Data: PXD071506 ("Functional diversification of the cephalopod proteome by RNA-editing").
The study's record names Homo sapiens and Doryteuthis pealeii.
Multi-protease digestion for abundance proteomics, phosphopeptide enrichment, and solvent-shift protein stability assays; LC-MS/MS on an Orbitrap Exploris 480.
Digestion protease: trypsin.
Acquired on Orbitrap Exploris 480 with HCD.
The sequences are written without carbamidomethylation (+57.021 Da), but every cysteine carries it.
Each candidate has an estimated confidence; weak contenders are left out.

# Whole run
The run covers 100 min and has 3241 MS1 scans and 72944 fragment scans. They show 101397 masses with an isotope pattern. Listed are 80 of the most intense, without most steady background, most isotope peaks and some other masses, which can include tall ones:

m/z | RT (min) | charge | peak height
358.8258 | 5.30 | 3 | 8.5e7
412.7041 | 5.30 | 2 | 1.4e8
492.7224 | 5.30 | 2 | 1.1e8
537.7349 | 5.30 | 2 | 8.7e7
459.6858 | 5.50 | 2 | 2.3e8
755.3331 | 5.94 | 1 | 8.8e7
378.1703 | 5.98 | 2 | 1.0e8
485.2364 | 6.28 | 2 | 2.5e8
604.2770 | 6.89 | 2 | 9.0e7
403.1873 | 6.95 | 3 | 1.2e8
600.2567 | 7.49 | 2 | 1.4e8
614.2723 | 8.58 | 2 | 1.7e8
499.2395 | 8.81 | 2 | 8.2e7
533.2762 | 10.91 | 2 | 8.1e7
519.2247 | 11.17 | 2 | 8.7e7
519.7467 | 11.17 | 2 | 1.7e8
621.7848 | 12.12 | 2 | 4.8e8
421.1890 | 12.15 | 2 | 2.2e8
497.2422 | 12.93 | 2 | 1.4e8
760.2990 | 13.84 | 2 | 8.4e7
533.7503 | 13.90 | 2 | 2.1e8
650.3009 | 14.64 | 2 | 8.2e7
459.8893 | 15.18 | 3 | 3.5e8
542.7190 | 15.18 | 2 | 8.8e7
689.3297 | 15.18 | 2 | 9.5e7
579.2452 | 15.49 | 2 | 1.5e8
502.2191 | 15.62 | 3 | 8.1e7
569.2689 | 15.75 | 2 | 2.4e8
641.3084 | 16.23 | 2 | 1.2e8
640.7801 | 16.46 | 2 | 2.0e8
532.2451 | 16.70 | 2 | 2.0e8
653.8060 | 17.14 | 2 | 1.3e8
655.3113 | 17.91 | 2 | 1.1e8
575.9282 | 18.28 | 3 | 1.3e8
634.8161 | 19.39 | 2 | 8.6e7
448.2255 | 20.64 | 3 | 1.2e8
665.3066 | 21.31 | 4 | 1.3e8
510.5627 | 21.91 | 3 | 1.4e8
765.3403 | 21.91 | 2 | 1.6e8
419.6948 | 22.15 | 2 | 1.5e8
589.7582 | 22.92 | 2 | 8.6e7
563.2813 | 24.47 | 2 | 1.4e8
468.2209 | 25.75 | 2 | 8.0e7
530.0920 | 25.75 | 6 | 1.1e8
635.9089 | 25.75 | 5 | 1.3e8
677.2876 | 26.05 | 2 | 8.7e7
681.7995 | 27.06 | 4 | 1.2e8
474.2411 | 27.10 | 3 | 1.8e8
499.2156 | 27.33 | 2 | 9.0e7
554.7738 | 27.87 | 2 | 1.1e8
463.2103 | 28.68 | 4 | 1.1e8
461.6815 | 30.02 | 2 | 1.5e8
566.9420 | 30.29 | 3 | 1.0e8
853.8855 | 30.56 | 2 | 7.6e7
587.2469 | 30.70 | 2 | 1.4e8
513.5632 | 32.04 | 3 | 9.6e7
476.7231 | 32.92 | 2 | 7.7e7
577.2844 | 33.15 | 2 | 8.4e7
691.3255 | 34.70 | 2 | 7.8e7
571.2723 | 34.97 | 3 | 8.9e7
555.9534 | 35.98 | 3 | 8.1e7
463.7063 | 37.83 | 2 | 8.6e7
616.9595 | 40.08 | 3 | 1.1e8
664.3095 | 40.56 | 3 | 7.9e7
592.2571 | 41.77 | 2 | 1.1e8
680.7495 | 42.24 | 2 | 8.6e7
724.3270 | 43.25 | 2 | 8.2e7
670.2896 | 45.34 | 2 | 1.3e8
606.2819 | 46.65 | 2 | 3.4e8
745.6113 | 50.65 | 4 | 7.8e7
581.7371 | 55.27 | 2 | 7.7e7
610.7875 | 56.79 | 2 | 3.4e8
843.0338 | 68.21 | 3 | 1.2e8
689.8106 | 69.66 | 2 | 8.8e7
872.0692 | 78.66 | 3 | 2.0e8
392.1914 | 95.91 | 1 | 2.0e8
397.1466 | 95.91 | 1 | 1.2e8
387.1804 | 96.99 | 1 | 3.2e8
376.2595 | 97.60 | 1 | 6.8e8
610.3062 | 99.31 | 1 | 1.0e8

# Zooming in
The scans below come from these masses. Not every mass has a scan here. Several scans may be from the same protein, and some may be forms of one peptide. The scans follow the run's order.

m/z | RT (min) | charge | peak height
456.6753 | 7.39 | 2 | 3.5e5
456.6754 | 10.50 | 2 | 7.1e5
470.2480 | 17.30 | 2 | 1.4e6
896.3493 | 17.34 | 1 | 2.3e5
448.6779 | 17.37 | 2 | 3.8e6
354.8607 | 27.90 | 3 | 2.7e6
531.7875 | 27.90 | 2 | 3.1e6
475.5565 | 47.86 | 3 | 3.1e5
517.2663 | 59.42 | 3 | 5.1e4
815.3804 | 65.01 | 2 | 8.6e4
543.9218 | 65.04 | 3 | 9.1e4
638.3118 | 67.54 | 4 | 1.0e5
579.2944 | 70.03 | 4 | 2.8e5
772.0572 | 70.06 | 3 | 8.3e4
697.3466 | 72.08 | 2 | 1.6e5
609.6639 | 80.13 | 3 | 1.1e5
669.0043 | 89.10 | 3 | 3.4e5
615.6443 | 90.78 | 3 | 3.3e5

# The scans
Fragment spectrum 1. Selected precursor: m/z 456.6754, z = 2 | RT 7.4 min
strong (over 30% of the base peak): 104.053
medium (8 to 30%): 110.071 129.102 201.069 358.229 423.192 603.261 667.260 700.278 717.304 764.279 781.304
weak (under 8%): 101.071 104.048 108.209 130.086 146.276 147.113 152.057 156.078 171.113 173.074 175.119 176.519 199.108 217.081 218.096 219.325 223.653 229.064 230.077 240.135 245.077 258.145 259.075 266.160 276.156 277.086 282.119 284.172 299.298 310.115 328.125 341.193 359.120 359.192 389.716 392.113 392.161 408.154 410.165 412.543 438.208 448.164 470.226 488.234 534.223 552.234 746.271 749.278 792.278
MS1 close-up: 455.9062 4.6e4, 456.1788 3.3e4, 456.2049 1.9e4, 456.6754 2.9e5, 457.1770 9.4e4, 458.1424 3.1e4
Call: MNDEM[Oxidation]EK (secure)
Ions assigned:
- 104.053: M immonium
- 717.304: y6-CH4SO
- 781.304: y6
- 667.260: y5
- 129.102: y1-H2O
- 603.261: y5-CH4SO
- 423.192: y3
- 764.279: y6-NH3
- 147.113: y1
- 229.064: b2-NH3
- 552.234: y4
- 130.086: y1-NH3
- 258.145: y2-H2O
- 534.223: y4-H2O
- 259.075: int EM[Oxidation]-H2O
- 276.156: y2
- 488.234: y4-CH4SO
- 359.120: int NDE
- 359.192: y3-CH4SO
- 218.096: a2
- 392.113: int DEM[Oxidation]
- 277.086: int EM[Oxidation]
- 448.164: p-NH3²⁺
- 230.077: int ND
- 217.081: int DE-CO
- 245.077: int DE

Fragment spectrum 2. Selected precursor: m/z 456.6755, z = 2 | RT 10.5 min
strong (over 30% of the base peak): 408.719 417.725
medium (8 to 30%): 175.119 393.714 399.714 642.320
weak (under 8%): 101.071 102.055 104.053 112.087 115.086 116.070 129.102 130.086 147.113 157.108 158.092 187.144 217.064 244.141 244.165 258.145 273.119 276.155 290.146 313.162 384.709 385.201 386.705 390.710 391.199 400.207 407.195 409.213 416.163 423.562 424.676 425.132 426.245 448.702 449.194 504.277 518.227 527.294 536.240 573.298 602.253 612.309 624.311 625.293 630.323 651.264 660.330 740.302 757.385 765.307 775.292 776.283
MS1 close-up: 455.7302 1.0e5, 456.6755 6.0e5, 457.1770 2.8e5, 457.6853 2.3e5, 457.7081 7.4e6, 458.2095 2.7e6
Call: M[Oxidation]NDEMEK (probable)
Ions assigned:
- 147.113: y1
- 129.102: y1-H2O
- 130.086: y1-NH3
- 276.155: y2
- 258.145: y2-H2O
- 651.264: y5
- 407.195: y3
- 424.676: p-CH4SO²⁺
- 765.307: y6
- 536.240: y4
- 104.053: M immonium
- 102.055: E immonium
- 518.227: y4-H2O

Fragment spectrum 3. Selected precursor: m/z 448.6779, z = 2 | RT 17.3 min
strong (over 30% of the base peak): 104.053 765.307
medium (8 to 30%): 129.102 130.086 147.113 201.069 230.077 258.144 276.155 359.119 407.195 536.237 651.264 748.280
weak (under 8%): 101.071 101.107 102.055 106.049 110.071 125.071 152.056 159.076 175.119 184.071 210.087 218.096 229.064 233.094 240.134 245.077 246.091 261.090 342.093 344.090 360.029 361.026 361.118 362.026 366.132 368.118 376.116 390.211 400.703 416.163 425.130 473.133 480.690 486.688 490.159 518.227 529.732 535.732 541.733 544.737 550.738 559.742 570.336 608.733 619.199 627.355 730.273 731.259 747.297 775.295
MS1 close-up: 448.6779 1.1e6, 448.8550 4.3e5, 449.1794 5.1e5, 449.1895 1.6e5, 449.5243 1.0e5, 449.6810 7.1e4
Relative to scan 1, the neutral mass is about 16.00 Da lighter. The peaks in common include that scan's y1 and y2. Shifted by that mass: that scan's y3 to 407.195, y4 to 536.237, y5 to 651.264, y6 to 765.307.
Call: MNDEMEK (secure)
Ions assigned:
- 104.053: M immonium
- 765.307: y6
- 651.264: y5
- 129.102: y1-H2O
- 748.280: y6-NH3
- 147.113: y1
- 359.119: int NDE
- 407.195: y3
- 258.144: y2-H2O
- 276.155: y2
- 536.237: y4
- 230.077: int ND
- 130.086: y1-NH3
- 245.077: int DE
- 518.227: y4-H2O
- 246.091: b2
- 229.064: b2-NH3
- 261.090: int EM
- 102.055: E immonium
- 490.159: b4
- 376.116: int DEM
- 473.133: b4-NH3
- 361.118: b3
- 747.297: y6-H2O
- 101.107: K immonium
- 233.094: int EM-CO
- 218.096: a2
- 344.090: b3-NH3

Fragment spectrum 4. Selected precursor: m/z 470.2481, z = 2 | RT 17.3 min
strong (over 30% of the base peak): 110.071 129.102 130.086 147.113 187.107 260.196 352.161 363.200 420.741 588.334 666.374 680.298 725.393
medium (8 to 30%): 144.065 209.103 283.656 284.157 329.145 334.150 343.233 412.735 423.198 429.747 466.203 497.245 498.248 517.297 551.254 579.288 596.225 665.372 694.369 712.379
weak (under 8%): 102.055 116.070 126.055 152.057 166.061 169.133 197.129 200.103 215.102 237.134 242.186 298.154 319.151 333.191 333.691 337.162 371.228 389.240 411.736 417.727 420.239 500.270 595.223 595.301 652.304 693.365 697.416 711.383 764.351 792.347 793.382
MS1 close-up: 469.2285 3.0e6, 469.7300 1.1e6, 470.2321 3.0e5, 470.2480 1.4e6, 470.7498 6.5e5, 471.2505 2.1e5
Call: DVHAQELK (secure)
Ions assigned:
- 147.113: y1
- 363.200: y6²⁺
- 129.102: y1-H2O
- 130.086: y1-NH3
- 110.071: H immonium
- 187.107: a2
- 588.334: y5
- 352.161: b3
- 725.393: y6
- 680.298: b6
- 260.196: y2
- 466.203: int HAQE
- 551.254: b5
- 423.198: b4
- 209.103: int HA
- 329.145: int AQE
- 334.150: b3-H2O
- 412.735: y7²⁺
- 517.297: y4
- 200.103: int AQ
- 102.055: E immonium
- 500.270: y4-NH3
- 237.134: int VH
- 371.228: y3-H2O
- 337.162: int HAQ
- 793.382: b7
- 389.240: y3
- 652.304: a6
- 242.186: y2-H2O
- 215.102: b2

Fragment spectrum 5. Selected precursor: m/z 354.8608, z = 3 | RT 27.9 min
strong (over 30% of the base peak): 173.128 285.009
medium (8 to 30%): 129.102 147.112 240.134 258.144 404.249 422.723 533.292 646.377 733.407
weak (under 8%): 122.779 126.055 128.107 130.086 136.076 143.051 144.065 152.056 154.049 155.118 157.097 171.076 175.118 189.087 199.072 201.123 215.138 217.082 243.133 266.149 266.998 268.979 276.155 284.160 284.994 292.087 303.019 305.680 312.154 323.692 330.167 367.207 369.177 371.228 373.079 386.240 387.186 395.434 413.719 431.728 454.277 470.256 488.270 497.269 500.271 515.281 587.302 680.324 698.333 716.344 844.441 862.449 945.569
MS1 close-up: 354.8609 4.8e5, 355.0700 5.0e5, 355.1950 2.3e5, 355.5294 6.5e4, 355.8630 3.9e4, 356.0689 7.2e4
Call: SIESLEKEK (secure)
Ions assigned:
- 173.128: a2
- 129.102: y1-H2O
- 422.723: y7-H2O²⁺
- 533.292: y4
- 404.249: y3
- 258.144: y2-H2O
- 733.407: y6
- 147.112: y1
- 646.377: y5
- 515.281: y4-H2O
- 276.155: y2
- 130.086: y1-NH3
- 215.138: int IE-CO
- 201.123: b2
- 199.072: int ES-H2O
- 323.692: y5²⁺
- 189.087: int ES-CO
- 367.207: y6²⁺
- 243.133: int IE
- 312.154: b3-H2O
- 387.186: int EKE
- 369.177: int EKE-H2O
- 217.082: int ES
- 500.271: int LEKE
- 386.240: y3-H2O
- 330.167: b3
- 862.449: y7
- 844.441: y7-H2O
- 431.728: y7²⁺
- 488.270: y8²⁺
- 371.228: int LEK

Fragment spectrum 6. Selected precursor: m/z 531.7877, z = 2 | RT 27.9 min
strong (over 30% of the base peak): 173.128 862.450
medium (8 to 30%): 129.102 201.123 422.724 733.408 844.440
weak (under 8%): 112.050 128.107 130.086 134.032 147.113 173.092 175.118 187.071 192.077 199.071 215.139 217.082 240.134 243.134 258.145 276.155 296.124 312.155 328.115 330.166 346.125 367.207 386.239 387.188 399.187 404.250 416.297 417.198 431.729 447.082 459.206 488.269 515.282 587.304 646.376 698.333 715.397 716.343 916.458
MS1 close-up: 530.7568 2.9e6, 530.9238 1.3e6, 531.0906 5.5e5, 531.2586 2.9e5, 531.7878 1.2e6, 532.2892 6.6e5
Same neutral mass as scan 5, at another charge and at about the same time. Recurring here: scan 5's y2, y3, y5, y6, y6²⁺, y7, y7²⁺ and y8²⁺.
Call: SIESLEKEK (secure)
Ions assigned:
- 173.128: a2
- 862.450: y7
- 201.123: b2
- 129.102: y1-H2O
- 733.408: y6
- 844.440: y7-H2O
- 422.724: y7-H2O²⁺
- 404.250: y3
- 147.113: y1
- 646.376: y5
- 258.145: y2-H2O
- 330.166: b3
- 130.086: y1-NH3
- 431.729: y7²⁺
- 312.155: b3-H2O
- 243.134: int IE
- 276.155: y2
- 515.282: y4-H2O
- 459.206: int ESLE
- 488.269: y8²⁺
- 217.082: int ES
- 215.139: int IE-CO
- 399.187: b4-H2O
- 199.071: int ES-H2O
- 387.188: int EKE
- 386.239: y3-H2O
- 417.198: b4
- 916.458: b8
- 367.207: y6²⁺
- 715.397: y6-H2O

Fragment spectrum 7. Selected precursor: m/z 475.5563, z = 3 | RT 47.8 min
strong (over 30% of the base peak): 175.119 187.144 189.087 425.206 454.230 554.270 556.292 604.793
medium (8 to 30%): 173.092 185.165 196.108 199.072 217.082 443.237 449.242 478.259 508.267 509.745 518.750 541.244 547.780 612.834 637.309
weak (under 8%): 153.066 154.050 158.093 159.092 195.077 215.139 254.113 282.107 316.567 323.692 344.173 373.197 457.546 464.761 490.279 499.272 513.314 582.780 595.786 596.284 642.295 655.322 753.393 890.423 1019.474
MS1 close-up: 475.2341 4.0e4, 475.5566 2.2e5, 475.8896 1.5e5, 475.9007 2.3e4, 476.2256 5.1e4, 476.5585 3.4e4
Call: DTTAENREFWR (secure)
Ions assigned:
- 604.793: y9²⁺
- 554.270: y8²⁺
- 189.087: a2
- 454.230: y6²⁺
- 175.119: y1
- 518.750: y7²⁺
- 637.309: y4
- 199.072: b2-H2O
- 217.082: b2
- 173.092: int TA
- 508.267: y3
- 509.745: y7-H2O²⁺
- 596.284: y9-NH3²⁺
- 159.092: W immonium
- 655.322: y10²⁺
- 890.423: y6-NH3
- 1019.474: y7-NH3
- 158.093: y1-NH3
- 595.786: y9-H2O²⁺
- 344.173: y2-NH3

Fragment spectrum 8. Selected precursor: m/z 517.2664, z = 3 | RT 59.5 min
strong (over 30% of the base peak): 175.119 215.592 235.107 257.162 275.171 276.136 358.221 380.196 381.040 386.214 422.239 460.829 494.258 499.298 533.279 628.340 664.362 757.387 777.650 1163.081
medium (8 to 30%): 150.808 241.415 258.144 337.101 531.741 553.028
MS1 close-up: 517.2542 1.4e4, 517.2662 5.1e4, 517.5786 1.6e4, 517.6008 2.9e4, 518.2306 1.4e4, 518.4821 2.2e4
Call: RQTLEEELEFQK (secure)
Ions assigned:
- 628.340: b5
- 386.214: b3
- 422.239: y3
- 499.298: b4
- 664.362: y5
- 757.387: b6
- 358.221: a3
- 275.171: y2
- 276.136: int FQ
- 257.162: y2-H2O
- 258.144: y2-NH3

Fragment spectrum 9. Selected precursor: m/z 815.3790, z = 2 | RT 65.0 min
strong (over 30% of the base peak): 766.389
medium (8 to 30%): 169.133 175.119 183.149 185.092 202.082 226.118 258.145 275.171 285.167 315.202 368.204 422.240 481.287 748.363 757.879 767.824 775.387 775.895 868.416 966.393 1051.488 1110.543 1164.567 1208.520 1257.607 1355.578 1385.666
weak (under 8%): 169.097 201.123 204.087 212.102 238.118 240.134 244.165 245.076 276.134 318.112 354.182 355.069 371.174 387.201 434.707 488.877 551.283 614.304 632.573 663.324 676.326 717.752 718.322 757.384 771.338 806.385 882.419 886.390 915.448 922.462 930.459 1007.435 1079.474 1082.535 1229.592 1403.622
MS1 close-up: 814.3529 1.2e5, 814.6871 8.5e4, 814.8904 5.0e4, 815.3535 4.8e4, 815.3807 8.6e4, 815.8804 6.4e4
Call: RQT[Phospho]LEEELEFQK (secure)
Ions assigned:
- 766.389: p-H3PO4²⁺
- 1110.543: b9-H3PO4
- 1208.520: b9
- 422.240: y3
- 966.393: b7
- 258.145: y2-NH3
- 1257.607: b10-H3PO4
- 368.204: b3-H3PO4
- 868.416: b7-H3PO4
- 275.171: y2
- 285.167: b2
- 1355.578: b10
- 481.287: b4-H3PO4
- 1385.666: b11-H3PO4
- 1051.488: y8
- 775.387: y6-H2O
- 1164.567: y9
- 1079.474: b8
- 276.134: int FQ
- 806.385: p-H2O²⁺
- 434.707: b7-H3PO4²⁺
- 922.462: y7
- 551.283: y4

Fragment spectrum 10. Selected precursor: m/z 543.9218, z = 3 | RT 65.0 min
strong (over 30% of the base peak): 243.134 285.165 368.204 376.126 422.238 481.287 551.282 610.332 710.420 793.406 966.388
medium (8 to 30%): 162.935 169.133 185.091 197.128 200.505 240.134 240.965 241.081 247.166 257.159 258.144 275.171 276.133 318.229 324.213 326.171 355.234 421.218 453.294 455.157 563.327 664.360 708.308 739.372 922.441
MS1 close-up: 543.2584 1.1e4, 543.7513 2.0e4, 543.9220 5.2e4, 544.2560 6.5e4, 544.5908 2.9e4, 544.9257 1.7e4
Same neutral mass as scan 9, in a different charge state and at about the same time. The peaks in common include that scan's b2, b7, y2, y3, y4 and y7.
Call: RQT[Phospho]LEEELEFQK (secure)
Ions assigned:
- 481.287: b4-H3PO4
- 285.165: b2
- 610.332: b5-H3PO4
- 368.204: b3-H3PO4
- 551.282: y4
- 422.238: y3
- 966.388: b7
- 243.134: int LE
- 793.406: y6
- 739.372: b6-H3PO4
- 708.308: b5
- 664.360: y5
- 922.441: y7
- 258.144: y2-NH3
- 276.133: int FQ
- 275.171: y2
- 257.159: y2-H2O

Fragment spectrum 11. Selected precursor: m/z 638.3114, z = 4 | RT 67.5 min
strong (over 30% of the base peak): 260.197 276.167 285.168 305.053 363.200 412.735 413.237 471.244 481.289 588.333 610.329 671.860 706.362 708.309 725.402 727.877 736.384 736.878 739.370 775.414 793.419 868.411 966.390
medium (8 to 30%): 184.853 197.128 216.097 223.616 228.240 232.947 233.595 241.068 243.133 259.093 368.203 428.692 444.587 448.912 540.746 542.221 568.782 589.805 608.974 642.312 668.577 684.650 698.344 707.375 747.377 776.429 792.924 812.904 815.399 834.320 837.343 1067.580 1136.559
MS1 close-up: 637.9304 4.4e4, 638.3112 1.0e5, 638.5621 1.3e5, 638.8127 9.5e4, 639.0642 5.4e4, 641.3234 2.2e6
Compared with scan 10, the neutral mass is about 920.47 Da heavier. Shared peaks include that scan's b2, b5 and b7.
Call: RQT[Phospho]LEEELEFQKDVHAQELK (secure)
Ions assigned:
- 966.390: b7
- 363.200: y6²⁺
- 481.289: b4-H3PO4
- 588.333: y5
- 708.309: b5
- 285.168: b2
- 671.860: y11²⁺
- 727.877: y12-NH3²⁺
- 868.411: b7-H3PO4
- 260.197: y2
- 412.735: y7²⁺
- 736.384: y12²⁺
- 725.402: y6
- 610.329: b5-H3PO4
- 793.419: y13²⁺ M+1
- 739.370: b6-H3PO4
- 589.805: y10-NH3²⁺
- 243.133: int LE
- 707.375: y6-H2O
- 792.924: y13²⁺
- 837.343: b6
- 259.093: int EE
- 368.203: b3-H3PO4
- 1067.580: y9
- 233.595: b3²⁺

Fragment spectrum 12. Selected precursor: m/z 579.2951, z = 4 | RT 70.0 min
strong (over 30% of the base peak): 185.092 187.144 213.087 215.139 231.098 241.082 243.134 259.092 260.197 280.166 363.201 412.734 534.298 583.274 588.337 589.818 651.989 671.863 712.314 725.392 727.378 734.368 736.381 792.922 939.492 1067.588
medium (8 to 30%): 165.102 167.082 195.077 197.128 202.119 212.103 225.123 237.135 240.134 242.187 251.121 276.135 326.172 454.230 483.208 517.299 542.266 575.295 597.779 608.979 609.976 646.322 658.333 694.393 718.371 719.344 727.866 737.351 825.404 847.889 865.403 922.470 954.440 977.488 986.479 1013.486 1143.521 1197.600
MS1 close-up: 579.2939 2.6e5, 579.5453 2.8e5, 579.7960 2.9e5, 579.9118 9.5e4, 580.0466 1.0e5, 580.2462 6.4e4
Against scan 4, this peptide measures about 1374.67 Da heavier. Recurring here: scan 4's y2, y4, y5, y6, y6²⁺ and y7²⁺.
Call: QTLEEELEFQKDVHAQELK (secure)
Ions assigned:
- 260.197: y2
- 671.863: y11²⁺
- 588.337: y5
- 736.381: y12²⁺
- 243.134: int LE
- 712.314: b6-H2O
- 412.734: y7²⁺
- 215.139: int TL
- 792.922: y13²⁺
- 259.092: int EE
- 583.274: b5-H2O
- 241.082: int EE-H2O
- 534.298: y9²⁺
- 1067.588: y9
- 187.144: int TL-CO
- 231.098: int EE-CO
- 363.201: y6²⁺
- 939.492: y8
- 725.392: y6
- 589.818: y10-NH3²⁺
- 213.087: b2-NH3
- 727.378: y12-H2O²⁺
- 954.440: b8-H2O
- 825.404: b7-H2O
- 737.351: b12-NH3²⁺
- 237.135: int VH
- 922.470: y8-NH3
- 727.866: y12-NH3²⁺
- 276.135: int FQ
- 197.128: int TL-H2O
- 212.103: b2-H2O
- 326.172: b3-NH3
- 517.299: y4
- 225.123: int LE-H2O
- 986.479: y16²⁺
- 977.488: y16-H2O²⁺
- 454.230: b4-H2O
- 202.119: a2
- 242.187: y2-H2O

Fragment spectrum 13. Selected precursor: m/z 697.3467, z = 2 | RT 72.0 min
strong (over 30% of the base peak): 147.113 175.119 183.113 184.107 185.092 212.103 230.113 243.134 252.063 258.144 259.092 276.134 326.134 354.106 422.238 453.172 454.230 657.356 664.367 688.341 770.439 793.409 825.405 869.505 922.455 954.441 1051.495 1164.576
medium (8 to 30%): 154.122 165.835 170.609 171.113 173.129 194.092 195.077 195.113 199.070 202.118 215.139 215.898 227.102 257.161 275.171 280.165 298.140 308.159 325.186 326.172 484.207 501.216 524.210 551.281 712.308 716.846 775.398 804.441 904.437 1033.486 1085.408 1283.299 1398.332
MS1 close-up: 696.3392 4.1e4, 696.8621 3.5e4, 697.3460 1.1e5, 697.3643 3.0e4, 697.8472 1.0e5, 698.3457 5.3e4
Relative to scan 8, the neutral mass is about 156.10 Da lighter. Shared peaks include scan 8's y2, y3 and y5. Shifted by that mass: scan 8's b3 to 230.113 (b2 here).
Call: QTLEEELEFQK (secure)
Ions assigned:
- 147.113: y1
- 422.238: y3
- 922.455: y7
- 1164.576: y9
- 688.341: p-H2O²⁺
- 1051.495: y8
- 954.441: b8-H2O
- 793.409: y6
- 243.134: int LE
- 664.367: y5
- 212.103: b2-H2O
- 258.144: y2-NH3
- 276.134: int FQ
- 230.113: b2
- 259.092: int EE
- 454.230: b4-H2O
- 825.405: b7-H2O
- 904.437: y7-H2O
- 551.281: y4
- 1033.486: y8-H2O
- 202.118: a2
- 257.161: y2-H2O
- 275.171: y2
- 712.308: b6-H2O
- 775.398: y6-H2O
- 326.172: b3-NH3
- 501.216: int LEEE
- 215.139: int TL
- 325.186: b3-H2O

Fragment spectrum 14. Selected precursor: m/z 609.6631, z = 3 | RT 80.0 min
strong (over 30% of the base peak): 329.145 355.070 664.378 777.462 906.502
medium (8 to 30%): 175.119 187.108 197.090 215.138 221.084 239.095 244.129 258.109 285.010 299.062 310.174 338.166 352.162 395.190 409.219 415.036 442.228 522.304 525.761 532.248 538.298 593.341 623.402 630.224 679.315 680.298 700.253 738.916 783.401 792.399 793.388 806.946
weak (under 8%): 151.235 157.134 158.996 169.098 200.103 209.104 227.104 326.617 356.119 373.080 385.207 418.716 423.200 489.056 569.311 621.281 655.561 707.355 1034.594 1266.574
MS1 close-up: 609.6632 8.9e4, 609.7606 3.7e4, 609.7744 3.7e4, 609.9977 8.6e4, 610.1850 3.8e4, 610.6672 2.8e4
Compared with scan 4, the neutral mass is about 887.49 Da heavier. Recurring here: that scan's b3, b4, b6 and b7. Shifted by that mass, divided by the ion's charge: scan 4's y1 to 1034.594 (y9 here), y6²⁺ to 806.946 (y14²⁺ here).
Call: DVHAQELKELAALAYR (secure)
Ions assigned:
- 664.378: y6
- 906.502: y8
- 329.145: int AQE
- 777.462: y7
- 593.341: y5
- 352.162: b3
- 680.298: b6
- 793.388: b7
- 187.108: a2
- 175.119: y1
- 522.304: y4
- 538.298: y14³⁺
- 409.219: y3
- 197.090: b2-H2O
- 525.761: b9²⁺
- 442.228: int AQEL
- 806.946: y14²⁺
- 423.200: b4
- 1034.594: y9
- 385.207: int ELAA

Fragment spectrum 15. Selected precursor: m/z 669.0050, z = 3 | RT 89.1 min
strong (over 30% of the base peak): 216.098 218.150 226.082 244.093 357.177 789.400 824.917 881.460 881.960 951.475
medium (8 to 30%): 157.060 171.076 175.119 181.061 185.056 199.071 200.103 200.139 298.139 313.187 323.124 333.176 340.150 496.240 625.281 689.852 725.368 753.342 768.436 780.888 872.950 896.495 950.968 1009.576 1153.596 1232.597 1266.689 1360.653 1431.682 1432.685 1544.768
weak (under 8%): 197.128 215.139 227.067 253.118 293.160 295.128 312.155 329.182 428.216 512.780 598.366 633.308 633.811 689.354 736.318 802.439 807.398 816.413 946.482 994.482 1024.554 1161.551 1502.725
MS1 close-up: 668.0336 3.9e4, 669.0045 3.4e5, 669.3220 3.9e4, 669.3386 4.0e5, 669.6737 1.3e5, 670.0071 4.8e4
Call: NELAQAIRDIQQEYDAK (secure)
Ions assigned:
- 824.917: y14²⁺
- 244.093: b2
- 216.098: a2
- 881.960: y15²⁺ M+1
- 218.150: y2
- 881.460: y15²⁺
- 357.177: b3
- 226.082: b2-H2O
- 789.400: y13²⁺
- 725.368: y12²⁺
- 496.240: y4
- 333.176: y3
- 689.852: y11²⁺
- 780.888: y13-NH3²⁺
- 625.281: y5
- 872.950: y15-NH3²⁺
- 200.139: y2-H2O
- 200.103: int AQ
- 753.342: y6
- 340.150: b3-NH3
- 896.495: b8
- 313.187: int LAQ
- 994.482: y8
- 428.216: b4
- 633.811: y10²⁺ M+1
- 633.308: y10²⁺
- 329.182: a3
- 736.318: y6-NH3
- 227.067: b2-NH3

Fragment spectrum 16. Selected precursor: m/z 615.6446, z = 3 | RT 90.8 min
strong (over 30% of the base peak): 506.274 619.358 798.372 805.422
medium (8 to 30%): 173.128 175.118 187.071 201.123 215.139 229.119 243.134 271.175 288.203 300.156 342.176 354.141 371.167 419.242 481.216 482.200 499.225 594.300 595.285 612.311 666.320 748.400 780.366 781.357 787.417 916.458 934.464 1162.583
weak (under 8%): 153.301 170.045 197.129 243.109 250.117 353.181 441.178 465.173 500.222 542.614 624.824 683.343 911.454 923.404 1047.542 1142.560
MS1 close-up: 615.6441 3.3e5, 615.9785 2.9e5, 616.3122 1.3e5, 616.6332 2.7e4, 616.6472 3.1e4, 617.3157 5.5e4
Call: QNQQLADLEGEISMLR (secure)
Ions assigned:
- 805.422: y7
- 506.274: y4
- 619.358: y5
- 798.372: b7
- 934.464: y8
- 175.118: y1
- 499.225: b4
- 201.123: int IS
- 482.200: b4-NH3
- 780.366: b7-H2O
- 612.311: b5
- 187.071: int AD
- 595.285: b5-NH3
- 916.458: y8-H2O
- 371.167: b3
- 243.134: int LE
- 666.320: b6-NH3
- 354.141: b3-NH3
- 271.175: y2-NH3
- 419.242: y3
- 748.400: y6
- 787.417: y7-H2O
- 229.119: int DL
- 215.139: int LE-CO
- 173.128: int IS-CO
- 300.156: int LAD
- 1162.583: y10
- 481.216: b4-H2O
- 288.203: y2
- 594.300: b5-H2O
- 243.109: b2
- 683.343: b6
- 911.454: b8
- 1047.542: y9

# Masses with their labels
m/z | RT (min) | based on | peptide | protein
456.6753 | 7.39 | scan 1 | MNDEM[Oxidation]EK | NF220
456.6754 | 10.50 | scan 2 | M[Oxidation]NDEMEK | NF220
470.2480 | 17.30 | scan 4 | DVHAQELK | NF220
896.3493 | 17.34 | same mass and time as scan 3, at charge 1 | MNDEMEK | NF220
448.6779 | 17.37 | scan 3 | MNDEMEK | NF220
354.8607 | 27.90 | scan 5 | SIESLEKEK | NF220
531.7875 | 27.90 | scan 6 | SIESLEKEK | NF220
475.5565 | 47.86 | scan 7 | DTTAENREFWR | NF220
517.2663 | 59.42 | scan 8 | RQTLEEELEFQK | NF220
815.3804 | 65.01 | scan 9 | RQT[Phospho]LEEELEFQK | NF220
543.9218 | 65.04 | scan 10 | RQT[Phospho]LEEELEFQK | NF220
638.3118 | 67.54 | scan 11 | RQT[Phospho]LEEELEFQKDVHAQELK | NF220
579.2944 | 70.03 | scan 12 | QTLEEELEFQKDVHAQELK | NF220
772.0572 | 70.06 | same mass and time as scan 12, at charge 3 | QTLEEELEFQKDVHAQELK | NF220
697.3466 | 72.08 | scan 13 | QTLEEELEFQK | NF220
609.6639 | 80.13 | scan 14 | DVHAQELKELAALAYR | NF220
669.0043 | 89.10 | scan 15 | NELAQAIRDIQQEYDAK | NF220
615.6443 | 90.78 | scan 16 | QNQQLADLEGEISMLR | NF220

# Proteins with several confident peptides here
- Scans 1, 2, 3, 4, 5, 6, 7, 8, 9, 10, 11, 12, 13, 14, 15 and 16: 11 peptides of Neurofilament protein (NF220, Q25388, Doryteuthis pealeii). These scans cover residues 202-217, 219-227, 237-243 and 262-317 of its 1200 residues.